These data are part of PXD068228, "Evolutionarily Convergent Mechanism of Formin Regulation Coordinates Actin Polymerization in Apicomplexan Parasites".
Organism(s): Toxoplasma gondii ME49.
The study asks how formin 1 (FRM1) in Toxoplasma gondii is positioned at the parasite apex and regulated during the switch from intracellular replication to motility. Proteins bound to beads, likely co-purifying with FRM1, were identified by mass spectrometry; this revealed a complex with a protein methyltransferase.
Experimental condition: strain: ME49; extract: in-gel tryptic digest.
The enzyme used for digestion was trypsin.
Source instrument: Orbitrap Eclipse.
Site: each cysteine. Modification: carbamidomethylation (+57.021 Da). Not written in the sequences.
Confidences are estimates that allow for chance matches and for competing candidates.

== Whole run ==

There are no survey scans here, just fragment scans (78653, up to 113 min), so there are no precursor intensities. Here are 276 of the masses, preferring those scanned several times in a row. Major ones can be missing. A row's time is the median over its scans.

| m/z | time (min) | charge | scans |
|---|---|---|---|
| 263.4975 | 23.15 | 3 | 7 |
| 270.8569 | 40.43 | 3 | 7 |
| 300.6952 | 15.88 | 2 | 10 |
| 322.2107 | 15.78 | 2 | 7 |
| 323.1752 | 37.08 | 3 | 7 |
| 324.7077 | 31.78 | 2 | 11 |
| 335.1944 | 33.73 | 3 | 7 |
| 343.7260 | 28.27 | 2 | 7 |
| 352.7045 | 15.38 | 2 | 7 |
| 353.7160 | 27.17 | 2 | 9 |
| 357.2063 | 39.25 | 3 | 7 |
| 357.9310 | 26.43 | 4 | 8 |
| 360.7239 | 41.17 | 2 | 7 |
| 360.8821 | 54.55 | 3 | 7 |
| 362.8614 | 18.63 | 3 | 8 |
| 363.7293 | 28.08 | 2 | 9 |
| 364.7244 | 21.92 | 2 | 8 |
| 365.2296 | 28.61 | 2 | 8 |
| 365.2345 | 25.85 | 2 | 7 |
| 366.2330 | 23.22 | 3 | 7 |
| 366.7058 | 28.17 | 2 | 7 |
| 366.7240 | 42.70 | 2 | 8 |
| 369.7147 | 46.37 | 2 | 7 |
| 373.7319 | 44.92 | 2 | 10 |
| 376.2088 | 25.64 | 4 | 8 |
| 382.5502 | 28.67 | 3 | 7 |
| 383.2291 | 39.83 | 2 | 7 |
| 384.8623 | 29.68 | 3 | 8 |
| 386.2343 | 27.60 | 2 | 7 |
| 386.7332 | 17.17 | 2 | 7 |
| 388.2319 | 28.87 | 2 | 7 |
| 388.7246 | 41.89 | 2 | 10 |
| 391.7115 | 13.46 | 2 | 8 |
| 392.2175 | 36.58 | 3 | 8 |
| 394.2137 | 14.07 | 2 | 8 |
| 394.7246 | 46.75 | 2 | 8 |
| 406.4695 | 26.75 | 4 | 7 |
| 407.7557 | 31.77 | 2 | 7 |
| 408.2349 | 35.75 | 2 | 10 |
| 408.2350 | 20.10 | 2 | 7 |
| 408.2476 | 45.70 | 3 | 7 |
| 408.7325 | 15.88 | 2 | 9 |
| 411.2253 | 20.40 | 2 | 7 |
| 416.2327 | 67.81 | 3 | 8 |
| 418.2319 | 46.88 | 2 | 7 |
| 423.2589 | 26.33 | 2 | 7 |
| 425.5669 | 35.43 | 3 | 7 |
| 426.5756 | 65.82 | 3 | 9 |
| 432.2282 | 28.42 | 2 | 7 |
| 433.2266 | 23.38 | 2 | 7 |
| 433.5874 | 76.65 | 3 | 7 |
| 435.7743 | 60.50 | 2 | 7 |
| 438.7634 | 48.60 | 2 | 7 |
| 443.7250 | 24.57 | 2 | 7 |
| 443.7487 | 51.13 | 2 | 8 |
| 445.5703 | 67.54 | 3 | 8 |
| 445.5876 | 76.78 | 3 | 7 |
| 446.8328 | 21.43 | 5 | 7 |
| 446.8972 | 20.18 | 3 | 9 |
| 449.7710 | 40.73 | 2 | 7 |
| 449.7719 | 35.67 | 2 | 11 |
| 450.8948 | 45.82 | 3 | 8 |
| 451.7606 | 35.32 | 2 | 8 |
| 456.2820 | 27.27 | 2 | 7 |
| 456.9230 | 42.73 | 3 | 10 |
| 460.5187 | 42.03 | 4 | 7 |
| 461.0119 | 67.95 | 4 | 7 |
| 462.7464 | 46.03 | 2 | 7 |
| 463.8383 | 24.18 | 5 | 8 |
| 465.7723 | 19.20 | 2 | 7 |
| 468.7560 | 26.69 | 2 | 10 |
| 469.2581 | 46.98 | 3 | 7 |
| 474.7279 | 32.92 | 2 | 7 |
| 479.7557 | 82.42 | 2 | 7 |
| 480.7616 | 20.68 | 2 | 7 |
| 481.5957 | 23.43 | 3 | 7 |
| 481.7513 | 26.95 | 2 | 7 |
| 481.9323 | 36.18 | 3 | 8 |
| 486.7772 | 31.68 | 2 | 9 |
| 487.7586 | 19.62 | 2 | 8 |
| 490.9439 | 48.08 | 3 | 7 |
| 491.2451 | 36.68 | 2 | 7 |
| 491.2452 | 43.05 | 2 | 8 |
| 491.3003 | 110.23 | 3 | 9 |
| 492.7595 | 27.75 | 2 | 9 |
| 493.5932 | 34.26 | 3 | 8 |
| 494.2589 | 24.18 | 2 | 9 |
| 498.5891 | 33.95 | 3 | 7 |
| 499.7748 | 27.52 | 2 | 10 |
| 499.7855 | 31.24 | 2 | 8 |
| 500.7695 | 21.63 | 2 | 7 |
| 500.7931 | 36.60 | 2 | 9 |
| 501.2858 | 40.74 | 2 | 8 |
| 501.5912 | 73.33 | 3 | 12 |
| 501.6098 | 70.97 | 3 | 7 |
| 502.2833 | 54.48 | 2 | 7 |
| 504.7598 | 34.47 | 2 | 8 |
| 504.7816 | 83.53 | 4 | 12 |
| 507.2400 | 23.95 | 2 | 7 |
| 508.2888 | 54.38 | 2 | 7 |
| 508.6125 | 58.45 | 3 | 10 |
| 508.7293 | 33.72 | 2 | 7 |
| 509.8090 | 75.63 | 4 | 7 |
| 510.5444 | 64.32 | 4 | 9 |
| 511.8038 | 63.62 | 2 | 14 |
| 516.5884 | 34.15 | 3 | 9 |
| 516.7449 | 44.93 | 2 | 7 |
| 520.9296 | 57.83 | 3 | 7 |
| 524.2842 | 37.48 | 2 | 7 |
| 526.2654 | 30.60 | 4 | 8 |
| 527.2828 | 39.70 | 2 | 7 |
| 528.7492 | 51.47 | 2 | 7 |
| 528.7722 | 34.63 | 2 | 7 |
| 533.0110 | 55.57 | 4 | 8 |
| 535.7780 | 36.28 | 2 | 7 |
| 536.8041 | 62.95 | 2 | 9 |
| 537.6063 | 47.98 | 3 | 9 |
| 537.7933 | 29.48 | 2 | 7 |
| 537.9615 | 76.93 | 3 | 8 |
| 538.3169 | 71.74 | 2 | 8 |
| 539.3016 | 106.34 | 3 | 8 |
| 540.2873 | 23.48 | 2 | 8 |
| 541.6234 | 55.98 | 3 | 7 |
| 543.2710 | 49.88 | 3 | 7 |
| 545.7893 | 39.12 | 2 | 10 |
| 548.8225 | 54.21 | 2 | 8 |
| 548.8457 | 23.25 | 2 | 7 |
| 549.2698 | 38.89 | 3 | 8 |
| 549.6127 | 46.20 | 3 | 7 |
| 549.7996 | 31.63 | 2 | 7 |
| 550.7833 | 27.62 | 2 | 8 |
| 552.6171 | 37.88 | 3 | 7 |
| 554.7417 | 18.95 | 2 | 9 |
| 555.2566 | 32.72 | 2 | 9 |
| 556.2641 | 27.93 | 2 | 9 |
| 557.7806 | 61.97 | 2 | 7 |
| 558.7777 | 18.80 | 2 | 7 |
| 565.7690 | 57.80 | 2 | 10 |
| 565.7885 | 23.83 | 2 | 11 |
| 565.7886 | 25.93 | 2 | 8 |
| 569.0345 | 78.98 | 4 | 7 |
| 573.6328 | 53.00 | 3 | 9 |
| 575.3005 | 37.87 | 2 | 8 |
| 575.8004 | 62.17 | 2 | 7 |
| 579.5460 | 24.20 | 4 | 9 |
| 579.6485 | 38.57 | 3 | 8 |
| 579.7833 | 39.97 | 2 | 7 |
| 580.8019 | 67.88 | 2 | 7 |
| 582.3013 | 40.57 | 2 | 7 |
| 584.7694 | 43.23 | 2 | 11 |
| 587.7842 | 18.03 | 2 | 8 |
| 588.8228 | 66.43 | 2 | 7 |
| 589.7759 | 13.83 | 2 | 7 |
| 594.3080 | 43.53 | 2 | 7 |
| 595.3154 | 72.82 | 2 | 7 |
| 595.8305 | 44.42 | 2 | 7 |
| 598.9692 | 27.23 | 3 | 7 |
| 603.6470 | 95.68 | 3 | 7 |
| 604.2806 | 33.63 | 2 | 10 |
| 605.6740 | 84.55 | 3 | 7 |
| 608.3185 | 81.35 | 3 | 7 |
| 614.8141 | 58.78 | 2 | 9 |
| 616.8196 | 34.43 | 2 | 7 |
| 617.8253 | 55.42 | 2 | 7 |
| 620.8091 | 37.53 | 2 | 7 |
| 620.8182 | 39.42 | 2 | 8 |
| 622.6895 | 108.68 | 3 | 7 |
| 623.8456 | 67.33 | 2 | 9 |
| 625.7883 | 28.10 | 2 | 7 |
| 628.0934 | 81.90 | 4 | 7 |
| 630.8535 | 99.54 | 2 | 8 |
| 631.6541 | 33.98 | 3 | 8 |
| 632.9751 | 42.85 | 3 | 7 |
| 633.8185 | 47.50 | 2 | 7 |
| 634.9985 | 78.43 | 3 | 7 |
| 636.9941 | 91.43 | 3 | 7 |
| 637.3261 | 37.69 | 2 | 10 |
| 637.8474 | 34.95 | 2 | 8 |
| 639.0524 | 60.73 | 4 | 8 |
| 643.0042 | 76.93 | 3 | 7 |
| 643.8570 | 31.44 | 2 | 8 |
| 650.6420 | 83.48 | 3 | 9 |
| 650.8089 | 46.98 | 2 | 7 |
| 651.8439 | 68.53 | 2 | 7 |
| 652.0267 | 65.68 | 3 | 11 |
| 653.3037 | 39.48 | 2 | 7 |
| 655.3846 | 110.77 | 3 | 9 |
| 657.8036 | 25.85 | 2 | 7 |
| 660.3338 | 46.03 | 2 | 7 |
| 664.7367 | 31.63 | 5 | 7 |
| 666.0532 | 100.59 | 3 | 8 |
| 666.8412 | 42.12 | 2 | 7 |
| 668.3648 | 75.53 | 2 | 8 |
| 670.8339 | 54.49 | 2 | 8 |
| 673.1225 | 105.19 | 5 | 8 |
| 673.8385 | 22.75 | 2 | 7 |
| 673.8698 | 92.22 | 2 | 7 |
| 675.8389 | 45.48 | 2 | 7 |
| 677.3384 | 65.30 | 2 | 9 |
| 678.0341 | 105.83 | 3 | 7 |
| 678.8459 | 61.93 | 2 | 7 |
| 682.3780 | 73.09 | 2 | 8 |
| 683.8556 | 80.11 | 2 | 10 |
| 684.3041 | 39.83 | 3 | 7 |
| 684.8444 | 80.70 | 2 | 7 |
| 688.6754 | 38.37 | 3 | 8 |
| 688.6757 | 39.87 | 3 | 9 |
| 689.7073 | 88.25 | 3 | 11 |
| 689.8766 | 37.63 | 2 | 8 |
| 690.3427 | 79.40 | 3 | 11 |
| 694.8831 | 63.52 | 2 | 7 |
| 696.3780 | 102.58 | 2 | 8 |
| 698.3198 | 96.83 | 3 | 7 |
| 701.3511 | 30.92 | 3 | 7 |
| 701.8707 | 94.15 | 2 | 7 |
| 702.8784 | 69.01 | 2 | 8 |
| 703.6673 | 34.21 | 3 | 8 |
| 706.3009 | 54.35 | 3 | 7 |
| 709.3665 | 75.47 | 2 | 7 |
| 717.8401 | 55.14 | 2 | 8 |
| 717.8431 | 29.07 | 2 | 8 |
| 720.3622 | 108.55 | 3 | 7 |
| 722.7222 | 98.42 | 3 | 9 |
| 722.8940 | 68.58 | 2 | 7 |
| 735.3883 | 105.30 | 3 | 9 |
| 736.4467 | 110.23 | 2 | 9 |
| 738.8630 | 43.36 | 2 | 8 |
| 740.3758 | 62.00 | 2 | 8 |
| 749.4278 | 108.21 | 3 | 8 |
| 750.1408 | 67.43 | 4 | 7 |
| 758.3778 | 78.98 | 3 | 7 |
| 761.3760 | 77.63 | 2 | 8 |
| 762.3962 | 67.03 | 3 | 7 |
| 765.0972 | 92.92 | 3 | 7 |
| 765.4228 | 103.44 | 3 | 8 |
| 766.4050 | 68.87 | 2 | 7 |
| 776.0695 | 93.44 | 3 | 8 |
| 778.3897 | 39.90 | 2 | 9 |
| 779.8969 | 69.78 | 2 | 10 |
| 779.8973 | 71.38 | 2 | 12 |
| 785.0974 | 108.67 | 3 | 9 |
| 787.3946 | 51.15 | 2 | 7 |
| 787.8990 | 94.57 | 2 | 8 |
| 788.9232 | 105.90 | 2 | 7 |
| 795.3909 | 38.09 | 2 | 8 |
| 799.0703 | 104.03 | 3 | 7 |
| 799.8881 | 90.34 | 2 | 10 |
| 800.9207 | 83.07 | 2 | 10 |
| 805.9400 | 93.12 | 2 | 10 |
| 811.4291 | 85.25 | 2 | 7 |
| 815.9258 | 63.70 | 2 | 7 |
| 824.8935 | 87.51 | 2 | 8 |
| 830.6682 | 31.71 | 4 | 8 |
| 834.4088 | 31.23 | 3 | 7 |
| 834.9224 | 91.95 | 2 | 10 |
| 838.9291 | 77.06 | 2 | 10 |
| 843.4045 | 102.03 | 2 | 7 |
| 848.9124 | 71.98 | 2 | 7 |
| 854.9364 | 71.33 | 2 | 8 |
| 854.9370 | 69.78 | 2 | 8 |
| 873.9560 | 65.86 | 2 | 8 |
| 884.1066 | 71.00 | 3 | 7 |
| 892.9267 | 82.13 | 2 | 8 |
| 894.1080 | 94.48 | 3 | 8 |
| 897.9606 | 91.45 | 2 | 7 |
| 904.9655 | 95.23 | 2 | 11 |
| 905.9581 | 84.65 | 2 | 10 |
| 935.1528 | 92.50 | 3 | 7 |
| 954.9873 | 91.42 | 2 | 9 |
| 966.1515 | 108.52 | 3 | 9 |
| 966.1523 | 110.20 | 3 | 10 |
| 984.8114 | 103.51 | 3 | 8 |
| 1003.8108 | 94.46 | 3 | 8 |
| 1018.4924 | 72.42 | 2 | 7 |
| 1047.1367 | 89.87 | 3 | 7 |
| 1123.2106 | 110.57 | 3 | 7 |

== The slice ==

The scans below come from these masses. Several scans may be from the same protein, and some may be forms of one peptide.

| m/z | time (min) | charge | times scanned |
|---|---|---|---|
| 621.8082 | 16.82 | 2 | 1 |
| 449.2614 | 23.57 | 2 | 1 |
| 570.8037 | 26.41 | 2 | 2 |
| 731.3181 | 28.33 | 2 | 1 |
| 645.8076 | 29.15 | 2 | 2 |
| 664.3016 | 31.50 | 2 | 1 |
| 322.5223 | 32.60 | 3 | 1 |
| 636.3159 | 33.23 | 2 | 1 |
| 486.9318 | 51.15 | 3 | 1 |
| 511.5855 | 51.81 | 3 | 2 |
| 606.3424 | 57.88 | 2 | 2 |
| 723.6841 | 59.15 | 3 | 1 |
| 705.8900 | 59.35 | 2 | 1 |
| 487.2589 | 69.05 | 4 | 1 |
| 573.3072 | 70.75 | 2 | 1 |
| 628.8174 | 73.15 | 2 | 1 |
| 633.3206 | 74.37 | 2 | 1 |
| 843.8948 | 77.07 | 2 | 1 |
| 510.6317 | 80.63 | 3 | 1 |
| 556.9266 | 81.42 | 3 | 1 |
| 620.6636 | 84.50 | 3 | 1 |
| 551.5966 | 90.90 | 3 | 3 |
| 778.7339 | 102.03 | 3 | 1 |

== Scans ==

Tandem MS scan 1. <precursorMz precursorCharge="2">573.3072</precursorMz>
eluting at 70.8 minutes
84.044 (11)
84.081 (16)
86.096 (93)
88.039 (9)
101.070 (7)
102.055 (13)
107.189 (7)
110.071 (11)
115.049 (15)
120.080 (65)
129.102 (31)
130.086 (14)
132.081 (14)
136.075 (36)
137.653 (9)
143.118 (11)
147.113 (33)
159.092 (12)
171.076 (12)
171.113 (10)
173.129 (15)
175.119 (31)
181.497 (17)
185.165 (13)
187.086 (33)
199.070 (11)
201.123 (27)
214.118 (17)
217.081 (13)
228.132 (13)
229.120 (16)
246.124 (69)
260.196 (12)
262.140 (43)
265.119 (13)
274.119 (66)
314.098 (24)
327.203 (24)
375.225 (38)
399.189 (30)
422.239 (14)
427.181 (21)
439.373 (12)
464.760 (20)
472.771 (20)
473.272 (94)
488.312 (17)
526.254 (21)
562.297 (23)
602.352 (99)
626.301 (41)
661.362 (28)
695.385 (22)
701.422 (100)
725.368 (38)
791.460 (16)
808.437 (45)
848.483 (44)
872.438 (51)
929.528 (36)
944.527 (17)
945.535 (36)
Ion assignments:
147.11 y1 +K
262.14 y2 +D
375.23 y3 +L
488.31 y4 +I
602.35 y5 +N
701.42 y6 +V
929.53 y8 +DL
217.08 b2 +ES
129.10 y1-H2O
130.09 y1-NH3
199.07 b2-H2O
314.10 b3-H2O
427.18 b4-H2O
526.25 b5-H2O
102.06 a1
327.20 int(LVN)
84.04 E-H2O immonium
84.08 K-NH3 immonium
86.10 L/I immonium
88.04 D immonium
ID: ESDLVNILDK
Est. probability: 0.99
From: Eukaryotic initiation factor-5, putative (TGME49_244650, A0A125YV35)
Likely also present: SWFVGM[Oxidation]FQK (2+, m/z 573.28): b2 274.12, y3 422.24, y5 626.30, y6 725.37, y7 872.44

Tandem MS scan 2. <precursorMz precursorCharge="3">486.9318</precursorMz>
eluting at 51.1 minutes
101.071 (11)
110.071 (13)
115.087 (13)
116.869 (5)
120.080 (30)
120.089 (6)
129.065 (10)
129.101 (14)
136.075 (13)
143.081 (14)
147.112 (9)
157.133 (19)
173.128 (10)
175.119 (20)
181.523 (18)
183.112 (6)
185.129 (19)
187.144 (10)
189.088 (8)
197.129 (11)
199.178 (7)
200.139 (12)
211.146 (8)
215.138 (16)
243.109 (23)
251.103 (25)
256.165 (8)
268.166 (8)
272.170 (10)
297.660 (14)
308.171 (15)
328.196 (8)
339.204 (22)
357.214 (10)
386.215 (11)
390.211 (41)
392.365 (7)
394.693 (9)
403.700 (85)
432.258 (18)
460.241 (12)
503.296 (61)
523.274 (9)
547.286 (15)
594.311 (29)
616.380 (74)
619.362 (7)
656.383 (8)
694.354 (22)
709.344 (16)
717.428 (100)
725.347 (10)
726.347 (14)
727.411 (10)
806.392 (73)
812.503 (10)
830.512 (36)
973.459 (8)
Ion assignments:
175.12 y1 +R
272.17 y2 +P
386.22 y3 +N
523.27 y4 +H
594.31 y5 +A
297.66 y5^2
709.34 y6 +D
806.39 y7 +P
403.70 y7^2
460.24 y8^2 +L
129.07 b2 +GA
243.11 b3 +N
394.69 y7-H2O^2
101.07 a2
110.07 H immonium
ID: GANLIALPDAHNPR
Est. probability: 0.99
From: Protein kinase (TGME49_231070, S8F667)

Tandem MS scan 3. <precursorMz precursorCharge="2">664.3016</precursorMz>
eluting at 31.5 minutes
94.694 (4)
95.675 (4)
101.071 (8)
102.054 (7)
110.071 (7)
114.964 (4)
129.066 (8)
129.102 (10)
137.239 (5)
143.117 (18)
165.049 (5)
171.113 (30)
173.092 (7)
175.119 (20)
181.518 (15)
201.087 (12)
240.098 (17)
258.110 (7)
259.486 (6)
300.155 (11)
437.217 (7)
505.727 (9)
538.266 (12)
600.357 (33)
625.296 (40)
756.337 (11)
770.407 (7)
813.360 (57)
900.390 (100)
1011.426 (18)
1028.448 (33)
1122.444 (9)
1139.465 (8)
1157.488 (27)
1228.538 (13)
Ion assignments:
175.12 y1 +R
437.22 y3 +FD
538.27 y4 +T
625.30 y5 +S
756.34 y6 +M
813.36 y7 +G
900.39 y8 +S
1028.45 y9 +Q
1157.49 y10 +E
1228.54 y11 +A
171.11 b2 +VA
300.16 b3 +E
1011.43 y9-NH3
505.73 y9-H2O^2
1139.47 y10-H2O
143.12 a2
173.09 int(AE-CO)
201.09 int(AE)
240.10 int(EQ-H2O)
258.11 int(EQ)
101.07 Q immonium
102.05 E immonium
ID: VAEQSGMSTFDR
Est. probability: 0.99
From: Protein kinase (TGME49_231070, S8F667)

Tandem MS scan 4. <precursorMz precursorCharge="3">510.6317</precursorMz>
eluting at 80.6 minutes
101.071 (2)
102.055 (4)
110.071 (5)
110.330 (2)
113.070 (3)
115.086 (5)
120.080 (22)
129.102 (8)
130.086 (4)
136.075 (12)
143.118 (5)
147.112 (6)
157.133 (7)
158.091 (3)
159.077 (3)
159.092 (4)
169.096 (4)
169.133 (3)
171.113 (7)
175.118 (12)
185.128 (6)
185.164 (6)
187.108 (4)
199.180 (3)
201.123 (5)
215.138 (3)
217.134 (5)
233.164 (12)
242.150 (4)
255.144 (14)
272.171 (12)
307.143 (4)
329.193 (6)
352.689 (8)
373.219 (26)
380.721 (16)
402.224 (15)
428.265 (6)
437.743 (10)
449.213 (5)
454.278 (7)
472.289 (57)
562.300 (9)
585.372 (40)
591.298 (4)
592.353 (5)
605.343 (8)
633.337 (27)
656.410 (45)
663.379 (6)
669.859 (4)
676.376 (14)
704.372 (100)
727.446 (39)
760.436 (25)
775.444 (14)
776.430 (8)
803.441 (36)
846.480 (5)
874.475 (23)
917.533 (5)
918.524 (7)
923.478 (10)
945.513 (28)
Ion assignments:
175.12 y1 +R
272.17 y2 +P
373.22 y3 +T
472.29 y4 +V
585.37 y5 +L
656.41 y6 +A
727.45 y7 +A
449.21 b3 +RYE
562.30 b4 +L
633.34 b5 +A
704.37 b6 +A
352.69 b6^2
803.44 b7 +V
402.22 b7^2
874.48 b8 +A
437.74 b8^2
945.51 b9 +A
158.09 y1-NH3
255.14 y2-NH3
454.28 y4-H2O
605.34 a5
676.38 a6
775.44 a7
846.48 a8
143.12 int(AV-CO)
157.13 int(LA-CO)
171.11 int(AV)
185.13 int(LA)
201.12 int(VT)
242.15 int(AAV)
102.06 E immonium
136.08 Y immonium
ID: RYELAAVAALVTPR
Est. probability: 0.99
From: Protein kinase (TGME49_231070, S8F667)

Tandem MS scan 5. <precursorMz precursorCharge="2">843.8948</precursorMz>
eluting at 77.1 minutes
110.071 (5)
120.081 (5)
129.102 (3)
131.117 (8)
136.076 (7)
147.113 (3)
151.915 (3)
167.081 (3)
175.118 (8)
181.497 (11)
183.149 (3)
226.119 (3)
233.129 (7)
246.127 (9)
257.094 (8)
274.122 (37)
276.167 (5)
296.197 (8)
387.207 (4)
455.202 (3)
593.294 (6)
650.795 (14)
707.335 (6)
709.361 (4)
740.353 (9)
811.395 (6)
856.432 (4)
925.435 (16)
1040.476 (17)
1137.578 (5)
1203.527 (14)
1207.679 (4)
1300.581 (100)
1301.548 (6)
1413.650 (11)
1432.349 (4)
Ion assignments:
175.12 y1 +R
276.17 y2 +T
593.29 y5 +STE
740.35 y6 +F
811.40 y7 +A
925.44 y8 +N
1040.48 y9 +D
1203.53 y10 +Y
1300.58 y11 +P
650.80 y11^2
1413.65 y12 +L
707.34 y12^2
274.12 b2 +LC
387.21 b3 +L
246.13 a2
120.08 F immonium
136.08 Y immonium
ID: LCLPYDNAFSTETR
Est. probability: 0.99
From: Protein kinase (TGME49_231070, S8F667)

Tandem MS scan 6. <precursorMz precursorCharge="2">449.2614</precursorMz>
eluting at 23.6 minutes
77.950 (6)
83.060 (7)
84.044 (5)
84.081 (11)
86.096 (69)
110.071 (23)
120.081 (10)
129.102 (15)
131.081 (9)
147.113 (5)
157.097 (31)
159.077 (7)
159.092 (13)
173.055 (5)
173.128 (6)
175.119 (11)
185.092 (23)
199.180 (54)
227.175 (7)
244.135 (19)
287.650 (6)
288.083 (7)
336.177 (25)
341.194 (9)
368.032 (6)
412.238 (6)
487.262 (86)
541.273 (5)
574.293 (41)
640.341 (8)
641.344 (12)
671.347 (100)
Ion assignments:
175.12 y1 +R
487.26 y4 +PTN
244.14 y4^2
574.29 y5 +S
287.65 y5^2
671.35 y6 +P
336.18 y6^2
227.18 b2 +LI
199.18 a2
157.10 int(PS-CO)
185.09 int(PS)
86.10 L/I immonium
ID: LIPSPTNR
Est. probability: 0.99
From: Protein kinase (TGME49_231070, S8F667)

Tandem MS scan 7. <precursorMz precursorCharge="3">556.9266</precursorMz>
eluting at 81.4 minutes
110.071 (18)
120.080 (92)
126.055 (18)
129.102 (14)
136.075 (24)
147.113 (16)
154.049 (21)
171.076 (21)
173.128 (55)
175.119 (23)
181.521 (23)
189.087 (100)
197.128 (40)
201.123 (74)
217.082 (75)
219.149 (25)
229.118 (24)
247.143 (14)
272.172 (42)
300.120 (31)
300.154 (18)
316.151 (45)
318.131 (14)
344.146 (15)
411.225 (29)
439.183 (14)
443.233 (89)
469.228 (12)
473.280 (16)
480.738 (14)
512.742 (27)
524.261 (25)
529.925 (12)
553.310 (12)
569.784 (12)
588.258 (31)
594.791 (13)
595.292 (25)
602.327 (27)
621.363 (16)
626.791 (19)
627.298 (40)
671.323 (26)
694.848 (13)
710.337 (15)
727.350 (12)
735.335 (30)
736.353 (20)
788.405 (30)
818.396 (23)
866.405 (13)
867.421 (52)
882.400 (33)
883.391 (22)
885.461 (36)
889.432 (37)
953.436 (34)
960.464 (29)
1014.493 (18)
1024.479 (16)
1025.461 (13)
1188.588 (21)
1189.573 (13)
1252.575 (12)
Ion assignments:
175.12 y1 +R
588.26 y4 +HEM[Oxidation]
735.34 y5 +F
882.40 y6 +F
953.44 y7 +A
1024.48 y8 +A
512.74 y8^2
1252.58 y10 +DL
626.79 y10^2
217.08 b2 +SE
318.13 b3 +T
524.26 y4-CH4SO
671.32 y5-CH4SO
818.40 y6-CH4SO
889.43 y7-CH4SO
480.74 y8-CH4SO^2
1188.59 y10-CH4SO
594.79 y10-CH4SO^2
300.12 b3-H2O
627.30 b6-H2O
189.09 a2
300.15 int(DLA)
316.15 int(TVD)
110.07 H immonium
120.08 F immonium
ID: SETVDLAAFFHEM[Oxidation]R
Est. probability: 0.99
From: Eukaryotic initiation factor-5, putative (TGME49_244650, A0A125YV35)

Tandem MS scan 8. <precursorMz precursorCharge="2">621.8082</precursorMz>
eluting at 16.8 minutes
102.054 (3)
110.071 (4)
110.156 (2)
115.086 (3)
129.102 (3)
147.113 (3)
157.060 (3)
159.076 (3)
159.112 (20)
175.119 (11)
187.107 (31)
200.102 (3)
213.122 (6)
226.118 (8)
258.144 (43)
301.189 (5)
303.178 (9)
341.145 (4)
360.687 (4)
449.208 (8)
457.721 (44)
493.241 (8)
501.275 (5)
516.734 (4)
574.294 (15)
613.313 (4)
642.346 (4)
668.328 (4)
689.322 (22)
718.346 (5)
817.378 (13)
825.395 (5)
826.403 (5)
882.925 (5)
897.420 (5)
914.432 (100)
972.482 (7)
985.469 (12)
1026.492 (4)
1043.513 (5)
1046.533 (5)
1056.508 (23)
Ion assignments:
175.12 y1 +R
303.18 y2 +Q
574.29 y5 +AAE
689.32 y6 +D
817.38 y7 +Q
914.43 y8 +P
457.72 y8^2
985.47 y9 +A
493.24 y9^2
1056.51 y10 +A
187.11 b2 +SV
258.14 b3 +A
449.21 y8-NH3^2
159.11 a2
226.12 int(PQ)
341.15 int(PQD)
102.05 E immonium
ID: SVAAPQDAAEQR
Est. probability: 0.99
From: Protein kinase (TGME49_231070, S8F667)

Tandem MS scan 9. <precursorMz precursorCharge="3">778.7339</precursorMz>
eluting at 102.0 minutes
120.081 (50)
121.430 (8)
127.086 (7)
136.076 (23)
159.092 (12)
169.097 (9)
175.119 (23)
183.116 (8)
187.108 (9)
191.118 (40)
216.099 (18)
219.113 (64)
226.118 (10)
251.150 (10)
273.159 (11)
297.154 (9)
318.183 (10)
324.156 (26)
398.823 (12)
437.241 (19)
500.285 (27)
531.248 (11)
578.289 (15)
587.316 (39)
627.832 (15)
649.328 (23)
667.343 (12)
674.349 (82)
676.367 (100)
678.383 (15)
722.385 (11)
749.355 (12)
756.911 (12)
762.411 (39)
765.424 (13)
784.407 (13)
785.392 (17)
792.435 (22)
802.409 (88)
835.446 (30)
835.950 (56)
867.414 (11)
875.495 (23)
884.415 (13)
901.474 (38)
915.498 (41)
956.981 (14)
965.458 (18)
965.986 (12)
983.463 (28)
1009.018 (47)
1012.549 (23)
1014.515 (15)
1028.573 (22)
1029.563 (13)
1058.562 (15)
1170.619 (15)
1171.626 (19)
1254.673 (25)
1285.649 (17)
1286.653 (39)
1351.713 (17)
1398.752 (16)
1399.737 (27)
Ion assignments:
175.12 y1 +R
500.29 y4 +PVE
587.32 y5 +S
674.35 y6 +S
802.41 y7 +Q
915.50 y8 +L
1028.57 y9 +L
1254.67 y11 +PE
627.83 y11^2
1351.71 y12 +P
676.37 y12^2
187.11 b2 +VS
749.36 b7
983.46 b9 +YA
784.41 y7-H2O
169.10 b2-H2O
226.12 b3-H2O
297.15 b4-H2O
965.46 b9-H2O
216.10 int(QS)
324.16 int(PPE)
437.24 int(PPEL)
678.38 int(PPELLQ)
120.08 F immonium
136.08 Y immonium
159.09 W immonium
ID: VSGATWFYAPPELLQSSPVER
Est. probability: 0.99
From: Protein kinase (TGME49_231070, S8F667)

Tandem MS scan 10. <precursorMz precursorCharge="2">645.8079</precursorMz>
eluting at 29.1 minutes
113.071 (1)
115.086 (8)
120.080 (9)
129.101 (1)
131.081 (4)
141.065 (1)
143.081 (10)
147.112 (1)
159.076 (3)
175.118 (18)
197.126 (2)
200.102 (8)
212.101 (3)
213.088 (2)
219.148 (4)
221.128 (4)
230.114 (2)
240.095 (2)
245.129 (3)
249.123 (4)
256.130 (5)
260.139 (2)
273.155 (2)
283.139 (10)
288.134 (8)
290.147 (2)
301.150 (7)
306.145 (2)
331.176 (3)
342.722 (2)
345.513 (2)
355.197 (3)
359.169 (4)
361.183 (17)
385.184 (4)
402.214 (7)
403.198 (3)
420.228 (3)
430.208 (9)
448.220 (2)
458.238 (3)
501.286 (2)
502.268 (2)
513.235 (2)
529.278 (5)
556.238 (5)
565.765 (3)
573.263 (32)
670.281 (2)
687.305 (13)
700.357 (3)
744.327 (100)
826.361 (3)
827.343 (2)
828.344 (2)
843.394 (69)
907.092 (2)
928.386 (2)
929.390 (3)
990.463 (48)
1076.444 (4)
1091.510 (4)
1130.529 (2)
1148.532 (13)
Ion assignments:
175.12 y1 +R
290.15 y2 +D
361.18 y3 +A
573.26 y5 +PD
687.31 y6 +N
744.33 y7 +G
843.39 y8 +V
990.46 y9 +F
1091.51 y10 +T
1148.53 y11 +G
143.08 b2 +AA
200.10 b3 +G
301.15 b4 +T
448.22 b5 +F
556.24 y5-NH3
670.28 y6-NH3
826.36 y8-NH3
1130.53 y11-H2O
565.77 y11-H2O^2
283.14 b4-H2O
430.21 b5-H2O
529.28 b6-H2O
115.09 a2
273.16 a4
131.08 int(GT-CO)
141.07 int(GT-H2O)
159.08 int(GT)
212.10 int(NP)
213.09 int(PD)
221.13 int(TF-CO)
230.11 int(AGT)
249.12 int(TF)
288.13 int(GTF-H2O)
306.15 int(GTF)
120.08 F immonium
ID: AAGTFVGNPDADR
Est. probability: 0.99
From: Protein kinase (TGME49_231070, S8F667)

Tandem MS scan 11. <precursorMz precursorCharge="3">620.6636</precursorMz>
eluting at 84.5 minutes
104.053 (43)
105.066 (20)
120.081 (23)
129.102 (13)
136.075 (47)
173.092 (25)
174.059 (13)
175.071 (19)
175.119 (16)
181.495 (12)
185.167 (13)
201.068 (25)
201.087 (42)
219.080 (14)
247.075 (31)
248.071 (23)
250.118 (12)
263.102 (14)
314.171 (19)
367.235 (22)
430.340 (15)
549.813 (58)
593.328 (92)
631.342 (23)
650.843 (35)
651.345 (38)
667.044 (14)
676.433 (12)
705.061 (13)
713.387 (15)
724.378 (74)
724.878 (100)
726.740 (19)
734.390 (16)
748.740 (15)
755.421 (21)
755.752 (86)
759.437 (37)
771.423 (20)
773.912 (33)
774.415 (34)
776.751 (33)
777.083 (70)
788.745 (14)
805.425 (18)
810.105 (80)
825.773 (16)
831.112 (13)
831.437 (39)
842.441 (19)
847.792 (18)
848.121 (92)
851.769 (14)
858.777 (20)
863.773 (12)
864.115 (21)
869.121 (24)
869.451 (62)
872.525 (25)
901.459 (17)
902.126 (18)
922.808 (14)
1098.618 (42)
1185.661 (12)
Ion assignments:
175.12 y1 +R
631.34 y5
759.44 y6 +K
872.53 y7 +L
1098.62 y9 +PE
549.81 y9^2
1185.66 y10 +S
593.33 y10^2
650.84 y11^2 +D
724.38 y12^2 +F
773.91 y13^2 +V
201.09 b2 +EA
314.17 b3 +L
173.09 a2
120.08 F immonium
651.35 y11^2+i
724.88 y12^2+i
774.42 y13^2+i
ID: EALVFDSPELKDVIER
Est. probability: 0.99
From: Eukaryotic initiation factor-5, putative (TGME49_244650, A0A125YV35)

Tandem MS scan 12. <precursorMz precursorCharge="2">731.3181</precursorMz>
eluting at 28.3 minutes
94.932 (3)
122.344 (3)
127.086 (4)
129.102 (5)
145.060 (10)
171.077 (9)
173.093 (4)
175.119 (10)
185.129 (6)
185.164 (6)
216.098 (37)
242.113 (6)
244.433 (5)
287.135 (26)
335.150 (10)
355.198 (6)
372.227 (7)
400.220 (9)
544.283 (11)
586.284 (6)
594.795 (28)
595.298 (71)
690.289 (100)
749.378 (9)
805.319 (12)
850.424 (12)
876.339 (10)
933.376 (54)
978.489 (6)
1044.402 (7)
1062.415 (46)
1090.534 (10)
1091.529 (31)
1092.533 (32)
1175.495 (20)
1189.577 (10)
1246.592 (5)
Ion assignments:
175.12 y1 +R
335.15 y2 +C
690.29 y5 +PEE
805.32 y6 +D
933.38 y8 +GA
1062.42 y9 +E
1175.50 y10 +L
145.06 b2 +SG
216.10 b3 +A
287.14 b4 +A
400.22 b5 +L
586.28 b7 +EG
1044.40 y9-H2O
372.23 a5
185.13 int(AL)
ID: SGAALEGADPEECR
Est. probability: 0.99
From: Protein kinase (TGME49_231070, S8F667)

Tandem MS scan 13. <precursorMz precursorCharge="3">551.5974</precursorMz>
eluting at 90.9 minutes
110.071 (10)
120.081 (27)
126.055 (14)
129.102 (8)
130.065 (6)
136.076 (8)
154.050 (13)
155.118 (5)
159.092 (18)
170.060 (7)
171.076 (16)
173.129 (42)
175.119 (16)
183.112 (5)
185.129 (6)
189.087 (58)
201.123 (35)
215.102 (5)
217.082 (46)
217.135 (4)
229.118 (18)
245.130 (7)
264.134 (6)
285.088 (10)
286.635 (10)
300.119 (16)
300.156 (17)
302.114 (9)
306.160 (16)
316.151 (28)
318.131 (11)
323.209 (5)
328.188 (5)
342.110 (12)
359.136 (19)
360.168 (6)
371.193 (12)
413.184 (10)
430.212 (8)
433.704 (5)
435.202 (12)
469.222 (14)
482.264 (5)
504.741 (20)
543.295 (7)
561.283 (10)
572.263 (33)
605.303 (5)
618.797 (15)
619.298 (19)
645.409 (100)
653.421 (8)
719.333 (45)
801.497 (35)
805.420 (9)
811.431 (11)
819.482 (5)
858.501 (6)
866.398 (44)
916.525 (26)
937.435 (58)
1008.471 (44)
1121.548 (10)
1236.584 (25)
Compared with scan 7, the neutral mass is about 15.99 Da lighter. Shared peaks include that scan's b2, b3 and y1. Shifted by that mass: scan 7's y4 to 572.26, y5 to 719.33, y6 to 866.40, y7 to 937.44, y8 to 1008.47.
Ion assignments:
175.12 y1 +R
306.16 y2 +M
435.20 y3 +E
572.26 y4 +H
286.64 y4^2
719.33 y5 +F
360.17 y5^2
866.40 y6 +F
433.70 y6^2
937.44 y7 +A
469.22 y7^2
1008.47 y8 +A
504.74 y8^2
1121.55 y9 +L
561.28 y9^2
1236.58 y10 +D
618.80 y10^2
217.08 b2 +SE
318.13 b3 +T
300.12 b3-H2O
189.09 a2
173.13 int(TV-CO)
183.11 int(TV-H2O)
185.13 int(LA)
201.12 int(TV)
215.10 int(VD)
229.12 int(DL)
300.16 int(DLA)
316.15 int(TVD)
328.19 int(VDL)
371.19 int(DLAA)
110.07 H immonium
120.08 F immonium
619.30 y10^2+i
ID: SETVDLAAFFHEMR
Est. probability: 0.99
From: Eukaryotic initiation factor-5, putative (TGME49_244650, A0A125YV35)

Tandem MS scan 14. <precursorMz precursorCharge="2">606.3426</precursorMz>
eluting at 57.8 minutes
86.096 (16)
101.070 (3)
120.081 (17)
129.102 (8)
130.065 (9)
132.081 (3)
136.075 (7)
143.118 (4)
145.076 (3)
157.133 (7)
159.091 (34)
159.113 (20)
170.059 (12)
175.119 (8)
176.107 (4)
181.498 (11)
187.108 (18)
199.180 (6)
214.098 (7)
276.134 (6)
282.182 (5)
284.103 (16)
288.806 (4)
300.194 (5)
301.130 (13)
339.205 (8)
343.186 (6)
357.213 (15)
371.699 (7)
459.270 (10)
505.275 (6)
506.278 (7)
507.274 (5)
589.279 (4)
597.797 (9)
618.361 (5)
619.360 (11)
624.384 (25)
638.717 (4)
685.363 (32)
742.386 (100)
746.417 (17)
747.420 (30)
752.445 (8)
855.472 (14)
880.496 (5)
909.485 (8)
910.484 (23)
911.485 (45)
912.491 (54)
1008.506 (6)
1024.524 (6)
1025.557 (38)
Ion assignments:
175.12 y1 +R
459.27 y5
685.36 y7 +PE
343.19 y7^2
742.39 y8 +G
371.70 y8^2
855.47 y9 +I
912.49 y10 +G
187.11 b2 +SV
300.19 b3 +L
357.21 b4 +G
282.18 b3-H2O
339.21 b4-H2O
159.11 a2
86.10 L/I immonium
ID: SVLGIGPEGAGVR
Est. probability: 0.99
From: Protein kinase (TGME49_231070, S8F667)

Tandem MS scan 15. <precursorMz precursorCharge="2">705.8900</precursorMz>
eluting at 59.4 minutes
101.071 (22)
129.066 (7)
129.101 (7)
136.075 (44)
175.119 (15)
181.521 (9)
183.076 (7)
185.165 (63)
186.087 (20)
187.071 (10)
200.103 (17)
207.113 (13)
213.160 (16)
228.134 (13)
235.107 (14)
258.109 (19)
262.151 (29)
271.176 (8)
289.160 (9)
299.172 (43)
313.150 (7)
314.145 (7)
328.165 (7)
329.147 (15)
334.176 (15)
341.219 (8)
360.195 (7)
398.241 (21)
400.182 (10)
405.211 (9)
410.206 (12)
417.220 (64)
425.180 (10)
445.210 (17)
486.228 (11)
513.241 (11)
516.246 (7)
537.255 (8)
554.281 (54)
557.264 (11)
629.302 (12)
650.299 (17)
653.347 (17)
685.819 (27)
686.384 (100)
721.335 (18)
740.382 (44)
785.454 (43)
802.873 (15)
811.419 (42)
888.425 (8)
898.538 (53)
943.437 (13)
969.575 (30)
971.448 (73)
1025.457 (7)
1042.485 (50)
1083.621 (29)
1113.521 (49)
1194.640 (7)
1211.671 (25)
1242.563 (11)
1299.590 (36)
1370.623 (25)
Ion assignments:
175.12 y1 +R
262.15 y2 +S
686.38 y6
785.45 y7 +V
898.54 y8 +L
969.58 y9 +A
1083.62 y10 +N
1211.67 y11 +Q
200.10 b2 +AQ
328.17 b3 +Q
513.24 b5 +NA
1194.64 y11-NH3
183.08 b2-NH3
425.18 b4-NH3
299.17 int(NAL)
314.15 int(QNA)
101.07 Q immonium
ID: AQQNALVPVIDSR
Est. probability: 0.99
From: Protein kinase (TGME49_231070, S8F667)
Likely also present: IVQGLYAAGEAACASVHGANR (3+, m/z 705.68): b2 213.16, y2 289.16, b3 341.22, b4 398.24, y4 417.22, y5 554.28, y6 653.35, y7 740.38, y8 811.42, y9 971.45, y10 1042.49, y11 1113.52, y12 1242.56, y13 1299.59, y14 1370.62

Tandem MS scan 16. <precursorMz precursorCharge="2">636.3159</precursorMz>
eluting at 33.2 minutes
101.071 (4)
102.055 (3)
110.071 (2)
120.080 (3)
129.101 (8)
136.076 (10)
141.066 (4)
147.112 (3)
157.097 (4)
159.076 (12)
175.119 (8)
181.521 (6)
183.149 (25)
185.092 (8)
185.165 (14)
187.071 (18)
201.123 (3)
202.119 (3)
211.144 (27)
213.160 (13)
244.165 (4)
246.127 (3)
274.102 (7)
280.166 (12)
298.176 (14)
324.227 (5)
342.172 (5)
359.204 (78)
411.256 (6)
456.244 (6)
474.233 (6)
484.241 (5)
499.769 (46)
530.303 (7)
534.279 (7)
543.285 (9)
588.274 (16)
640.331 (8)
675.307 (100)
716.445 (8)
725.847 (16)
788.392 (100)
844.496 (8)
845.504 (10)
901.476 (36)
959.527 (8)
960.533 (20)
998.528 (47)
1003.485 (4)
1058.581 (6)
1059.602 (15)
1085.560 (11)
Ion assignments:
175.12 y1 +R
359.20 y3 +PS
474.23 y4 +D
588.27 y5 +N
675.31 y6 +S
788.39 y7 +L
901.48 y8 +L
998.53 y9 +P
499.77 y9^2
1085.56 y10 +S
543.29 y10^2
187.07 b2 +GE
274.10 b3 +S
484.24 b5 +PL
534.28 y10-H2O^2
159.08 a2
456.24 a5
157.10 int(SP-CO)
183.15 int(PL-CO)
185.09 int(SP)
201.12 int(LS)
211.14 int(PL)
280.17 int(SPL-H2O)
298.18 int(SPL)
324.23 int(PLL)
640.33 int(PLLSND)
102.06 E immonium
ID: GESPLLSNDPSR
Est. probability: 0.99
From: Protein kinase (TGME49_231070, S8F667)

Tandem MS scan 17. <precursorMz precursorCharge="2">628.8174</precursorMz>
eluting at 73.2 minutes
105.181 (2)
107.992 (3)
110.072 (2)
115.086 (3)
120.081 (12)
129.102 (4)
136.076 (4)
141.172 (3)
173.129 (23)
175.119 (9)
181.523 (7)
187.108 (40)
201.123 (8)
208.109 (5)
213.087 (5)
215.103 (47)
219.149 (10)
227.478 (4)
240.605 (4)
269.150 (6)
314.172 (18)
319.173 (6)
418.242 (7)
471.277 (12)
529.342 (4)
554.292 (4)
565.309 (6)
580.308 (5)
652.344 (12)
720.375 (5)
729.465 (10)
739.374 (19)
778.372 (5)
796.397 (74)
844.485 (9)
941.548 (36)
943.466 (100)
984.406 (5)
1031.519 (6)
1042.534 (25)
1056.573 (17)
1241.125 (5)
Ion assignments:
175.12 y1 +R
319.17 y3 +SG
418.24 y4 +V
565.31 y5 +F
652.34 y6 +S
739.37 y7 +S
796.40 y8 +G
943.47 y9 +F
1042.53 y10 +V
215.10 b2 +DV
314.17 b3 +V
187.11 a2
120.08 F immonium
ID: DVVFGSSFVSGR
Est. probability: 0.99
From: Protein kinase (TGME49_231070, S8F667)

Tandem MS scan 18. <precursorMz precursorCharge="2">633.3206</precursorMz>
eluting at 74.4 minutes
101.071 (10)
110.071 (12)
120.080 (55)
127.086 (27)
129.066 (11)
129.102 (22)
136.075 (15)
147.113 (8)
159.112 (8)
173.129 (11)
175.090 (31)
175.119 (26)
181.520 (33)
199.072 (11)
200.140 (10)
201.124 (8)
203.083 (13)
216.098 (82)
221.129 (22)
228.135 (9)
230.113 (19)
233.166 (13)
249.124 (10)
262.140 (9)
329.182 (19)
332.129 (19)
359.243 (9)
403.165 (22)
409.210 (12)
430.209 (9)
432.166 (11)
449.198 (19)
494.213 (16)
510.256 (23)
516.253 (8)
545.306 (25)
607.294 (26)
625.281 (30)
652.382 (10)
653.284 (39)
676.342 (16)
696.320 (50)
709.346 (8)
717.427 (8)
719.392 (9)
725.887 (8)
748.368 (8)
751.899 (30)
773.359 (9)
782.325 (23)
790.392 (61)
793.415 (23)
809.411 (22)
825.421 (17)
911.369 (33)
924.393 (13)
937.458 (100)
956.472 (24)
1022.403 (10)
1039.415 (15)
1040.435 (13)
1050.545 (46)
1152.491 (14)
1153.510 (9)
Ion assignments:
175.12 y1 +R
359.24 y3 +IA
545.31 y5 +GE
676.34 y6 +M
790.39 y7 +N
937.46 y8 +F
1050.55 y9 +I
216.10 b2 +TN
329.18 b3 +I
773.36 y7-NH3
199.07 b2-NH3
120.08 F immonium
ID: TNIFNMGEIAR
Est. probability: 0.99
From: Eukaryotic initiation factor-5, putative (TGME49_244650, A0A125YV35)
Likely also present: KSM[Oxidation]MIM[Oxidation]TSFIADTFDK (3+, m/z 633.30): y1 147.11, y2 262.14, y3 409.21, b4 494.21, y4 510.26, b5 607.29, y5 625.28, y6 696.32, y7 809.41, y8 956.47

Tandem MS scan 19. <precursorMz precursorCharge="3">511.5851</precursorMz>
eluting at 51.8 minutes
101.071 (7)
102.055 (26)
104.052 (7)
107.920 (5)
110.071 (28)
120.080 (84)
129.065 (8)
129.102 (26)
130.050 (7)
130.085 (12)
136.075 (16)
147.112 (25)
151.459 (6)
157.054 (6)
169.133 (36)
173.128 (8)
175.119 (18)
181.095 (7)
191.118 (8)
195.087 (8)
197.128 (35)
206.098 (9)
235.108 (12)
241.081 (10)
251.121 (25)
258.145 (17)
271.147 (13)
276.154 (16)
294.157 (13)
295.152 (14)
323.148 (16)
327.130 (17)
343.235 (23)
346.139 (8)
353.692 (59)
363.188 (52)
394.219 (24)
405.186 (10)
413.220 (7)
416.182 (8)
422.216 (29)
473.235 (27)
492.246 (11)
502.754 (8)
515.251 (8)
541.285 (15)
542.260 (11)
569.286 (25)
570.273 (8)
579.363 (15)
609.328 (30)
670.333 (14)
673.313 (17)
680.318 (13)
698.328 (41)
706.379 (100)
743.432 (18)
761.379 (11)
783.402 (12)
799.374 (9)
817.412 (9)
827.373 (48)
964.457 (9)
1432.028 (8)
Ion assignments:
147.11 y1 +K
276.15 y2 +E
363.19 y3 +S
609.33 y5 +VF
706.38 y6 +P
353.69 y6^2
964.46 y8 +EE
129.07 b2 +GA
323.15 b4 +GH
422.22 b5 +V
569.29 b6 +F
698.33 b7 +E
827.37 b8 +E
129.10 y1-H2O
130.09 y1-NH3
258.15 y2-H2O
492.25 y4-H2O
817.41 y7-H2O
680.32 b7-H2O
405.19 b8-H2O^2
101.07 a2
295.15 a4
394.22 a5
541.29 a6
670.33 a7
799.37 a8
169.13 int(PV-CO)
195.09 int(GH)
197.13 int(PV)
235.11 int(FS)
294.16 int(GHV)
102.06 E immonium
110.07 H immonium
120.08 F immonium
ID: GAGHVFEEPVFSEK
Est. probability: 0.99
From: Protein kinase (TGME49_231070, S8F667)

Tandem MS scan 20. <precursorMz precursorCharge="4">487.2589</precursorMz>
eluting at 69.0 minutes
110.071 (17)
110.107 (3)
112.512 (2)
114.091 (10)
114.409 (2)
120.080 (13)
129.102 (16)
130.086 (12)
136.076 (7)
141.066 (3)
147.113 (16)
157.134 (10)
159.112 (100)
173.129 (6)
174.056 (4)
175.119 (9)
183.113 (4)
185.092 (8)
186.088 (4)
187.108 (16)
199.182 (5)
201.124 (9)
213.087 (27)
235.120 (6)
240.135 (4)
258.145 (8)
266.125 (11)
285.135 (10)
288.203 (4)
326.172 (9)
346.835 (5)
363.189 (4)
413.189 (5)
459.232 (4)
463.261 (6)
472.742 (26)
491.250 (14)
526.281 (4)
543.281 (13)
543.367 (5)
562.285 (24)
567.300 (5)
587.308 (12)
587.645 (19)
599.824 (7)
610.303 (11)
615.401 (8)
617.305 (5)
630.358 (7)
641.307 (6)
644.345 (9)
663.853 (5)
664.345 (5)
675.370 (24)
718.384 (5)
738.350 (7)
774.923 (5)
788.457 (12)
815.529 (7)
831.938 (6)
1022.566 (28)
Ion assignments:
147.11 y1 +K
363.19 y3 +SE
491.25 y5 +GA
562.29 y6 +A
675.37 y7 +L
788.46 y8 +L
463.26 y9^2 +H
1022.57 y10 +P
644.35 y12^2 +HQ
831.94 y15^2 +DLF
587.31 y16^3 +P
187.11 b2 +SV
129.10 y1-H2O
130.09 y1-NH3
258.15 y2-H2O
567.30 y11-NH3^2
159.11 a2
185.09 int(PD-CO)
213.09 int(PD)
235.12 int(PH)
266.13 int(HQ)
285.14 int(FH)
326.17 int(PDL)
526.28 int(LFHQ)
610.30 int(PDLFH)
110.07 H immonium
120.08 F immonium
587.65 y16^3+i
ID: SVPDLFHQPHLLAGASEK
Est. probability: 0.99
From: Protein kinase (TGME49_231070, S8F667)

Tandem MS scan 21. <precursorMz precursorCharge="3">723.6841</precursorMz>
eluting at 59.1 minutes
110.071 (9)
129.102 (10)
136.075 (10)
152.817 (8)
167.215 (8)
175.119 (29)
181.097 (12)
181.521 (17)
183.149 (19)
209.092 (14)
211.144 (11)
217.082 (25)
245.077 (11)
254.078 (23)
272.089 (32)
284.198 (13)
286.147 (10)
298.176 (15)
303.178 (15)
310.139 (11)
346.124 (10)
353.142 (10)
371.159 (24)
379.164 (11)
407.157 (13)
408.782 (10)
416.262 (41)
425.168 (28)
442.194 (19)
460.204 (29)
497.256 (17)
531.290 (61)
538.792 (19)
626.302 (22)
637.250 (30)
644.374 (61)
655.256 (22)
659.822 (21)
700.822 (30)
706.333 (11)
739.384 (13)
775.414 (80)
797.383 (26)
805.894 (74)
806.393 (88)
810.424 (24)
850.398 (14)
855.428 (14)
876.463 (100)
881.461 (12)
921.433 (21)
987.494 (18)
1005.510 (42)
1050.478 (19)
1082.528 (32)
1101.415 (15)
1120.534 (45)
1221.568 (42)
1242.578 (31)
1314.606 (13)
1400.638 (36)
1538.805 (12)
Ion assignments:
175.12 y1 +R
497.26 y4 +HAN
626.30 y5 +E
739.38 y6 +L
810.42 y7 +A
881.46 y8 +A
1082.53 y10 +SN
1242.58 y11 +C
1400.64 y13 +SA
700.82 y13^2
805.89 y15^2 +PL
855.43 y16^2 +V
460.20 b5
797.38 y15-NH3^2
272.09 b3-H2O
371.16 b4-H2O
442.19 b5-H2O
298.18 int(PLS)
110.07 H immonium
806.39 y15^2+i
ID: DSSVAVPLSACSNAALEHANR
Est. probability: 0.99
From: Protein kinase (TGME49_231070, S8F667)

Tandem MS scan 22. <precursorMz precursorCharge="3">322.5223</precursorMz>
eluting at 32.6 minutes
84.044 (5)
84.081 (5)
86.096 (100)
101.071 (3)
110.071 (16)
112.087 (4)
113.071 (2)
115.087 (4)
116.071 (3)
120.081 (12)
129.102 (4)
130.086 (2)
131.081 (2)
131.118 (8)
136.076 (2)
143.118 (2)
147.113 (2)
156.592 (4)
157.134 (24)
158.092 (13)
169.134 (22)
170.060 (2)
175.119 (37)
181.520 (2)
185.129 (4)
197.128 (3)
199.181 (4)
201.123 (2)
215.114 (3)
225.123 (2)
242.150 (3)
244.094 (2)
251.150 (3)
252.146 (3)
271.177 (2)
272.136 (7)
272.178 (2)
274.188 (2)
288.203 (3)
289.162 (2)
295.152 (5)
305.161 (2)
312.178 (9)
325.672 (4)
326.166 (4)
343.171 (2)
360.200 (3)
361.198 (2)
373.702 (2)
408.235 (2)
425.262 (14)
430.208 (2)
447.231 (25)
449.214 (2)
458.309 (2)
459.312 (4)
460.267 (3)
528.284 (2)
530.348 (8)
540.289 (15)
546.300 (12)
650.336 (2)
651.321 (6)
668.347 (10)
Ion assignments:
175.12 y1 +R
312.18 y2 +H
156.59 y2^2
425.26 y3 +L
540.29 y4 +D
668.35 y5 +Q
185.13 b2 +AL
158.09 y1-NH3
295.15 y2-NH3
408.24 y3-NH3
650.34 y5-H2O
651.32 y5-NH3
325.67 y5-H2O^2
326.17 y5-NH3^2
157.13 a2
242.15 int(LQ)
244.09 int(QD)
251.15 int(LH)
84.04 Q-NH3 immonium
86.10 L/I immonium
101.07 Q immonium
110.07 H immonium
112.09 R-NH3 immonium
ID: ALLQDLHR
Est. probability: 0.99
From: Protein kinase (TGME49_231070, S8F667)

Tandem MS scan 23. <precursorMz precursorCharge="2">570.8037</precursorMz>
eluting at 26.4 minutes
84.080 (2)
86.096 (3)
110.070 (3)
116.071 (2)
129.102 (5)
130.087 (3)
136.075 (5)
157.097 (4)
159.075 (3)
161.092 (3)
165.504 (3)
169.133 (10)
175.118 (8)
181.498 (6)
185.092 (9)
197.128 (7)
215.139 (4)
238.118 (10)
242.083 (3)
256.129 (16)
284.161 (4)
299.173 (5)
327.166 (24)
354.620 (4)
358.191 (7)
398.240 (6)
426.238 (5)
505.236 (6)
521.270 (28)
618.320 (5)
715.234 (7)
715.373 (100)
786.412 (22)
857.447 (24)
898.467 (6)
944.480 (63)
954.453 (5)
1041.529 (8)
Ion assignments:
175.12 y1 +R
505.24 y4 +SQD
618.32 y5 +L
715.37 y6 +P
358.19 y6^2
786.41 y7 +A
857.45 y8 +A
944.48 y9 +S
1041.53 y10 +P
521.27 y10^2
197.13 b2 +VP
284.16 b3 +S
426.24 b5 +AA
169.13 a2
398.24 a5
157.10 int(PS-CO)
159.08 int(SA)
185.09 int(PS)
238.12 int(PSA-H2O)
256.13 int(PSA)
327.17 int(PSAA)
86.10 L/I immonium
ID: VPSAAPLSQDR
Est. probability: 0.99
From: Protein kinase (TGME49_231070, S8F667)

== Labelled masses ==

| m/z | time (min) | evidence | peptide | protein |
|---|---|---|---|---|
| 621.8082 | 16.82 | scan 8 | SVAAPQDAAEQR | Protein kinase (S8F667) |
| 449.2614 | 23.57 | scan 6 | LIPSPTNR | Protein kinase (S8F667) |
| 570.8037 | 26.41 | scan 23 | VPSAAPLSQDR | Protein kinase (S8F667) |
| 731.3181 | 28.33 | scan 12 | SGAALEGADPEECR | Protein kinase (S8F667) |
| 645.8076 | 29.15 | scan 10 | AAGTFVGNPDADR | Protein kinase (S8F667) |
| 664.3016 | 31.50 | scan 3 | VAEQSGMSTFDR | Protein kinase (S8F667) |
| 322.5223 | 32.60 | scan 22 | ALLQDLHR | Protein kinase (S8F667) |
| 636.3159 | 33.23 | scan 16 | GESPLLSNDPSR | Protein kinase (S8F667) |
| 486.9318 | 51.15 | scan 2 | GANLIALPDAHNPR | Protein kinase (S8F667) |
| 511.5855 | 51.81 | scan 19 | GAGHVFEEPVFSEK | Protein kinase (S8F667) |
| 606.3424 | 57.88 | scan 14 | SVLGIGPEGAGVR | Protein kinase (S8F667) |
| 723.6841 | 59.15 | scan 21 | DSSVAVPLSACSNAALEHANR | Protein kinase (S8F667) |
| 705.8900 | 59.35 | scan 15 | AQQNALVPVIDSR | Protein kinase (S8F667) |
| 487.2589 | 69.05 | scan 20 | SVPDLFHQPHLLAGASEK | Protein kinase (S8F667) |
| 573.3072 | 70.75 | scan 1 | ESDLVNILDK | Eukaryotic initiation factor-5, putative (A0A125YV35) |
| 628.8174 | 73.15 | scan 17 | DVVFGSSFVSGR | Protein kinase (S8F667) |
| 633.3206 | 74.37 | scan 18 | TNIFNMGEIAR | Eukaryotic initiation factor-5, putative (A0A125YV35) |
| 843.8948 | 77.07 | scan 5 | LCLPYDNAFSTETR | Protein kinase (S8F667) |
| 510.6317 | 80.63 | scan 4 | RYELAAVAALVTPR | Protein kinase (S8F667) |
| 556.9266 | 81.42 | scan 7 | SETVDLAAFFHEM[Oxidation]R | Eukaryotic initiation factor-5, putative (A0A125YV35) |
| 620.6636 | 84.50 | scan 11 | EALVFDSPELKDVIER | Eukaryotic initiation factor-5, putative (A0A125YV35) |
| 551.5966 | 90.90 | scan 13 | SETVDLAAFFHEMR | Eukaryotic initiation factor-5, putative (A0A125YV35) |
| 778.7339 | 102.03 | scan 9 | VSGATWFYAPPELLQSSPVER | Protein kinase (S8F667) |

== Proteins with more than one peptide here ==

- Scans 1, 7, 11, 13 and 18: 4 peptides of Eukaryotic initiation factor-5, putative (TGME49_244650, A0A125YV35). These scans cover residues 35-45, 83-92, 252-267 and 275-288 of its 414 residues.
- Scans 2, 3, 4, 5, 6, 8, 9, 10, 12, 14, 15, 16, 17, 19, 20, 21, 22 and 23: 18 peptides of Protein kinase (TGME49_231070, S8F667). These scans cover residues 272-285, 292-299, 390-401, 468-488, 611-622, 665-678, 681-688, 700-711, 887-934, 975-987, 1045-1056, 1064-1095, 1121-1134, 1155-1165 and 1281-1293 of its 1318 residues.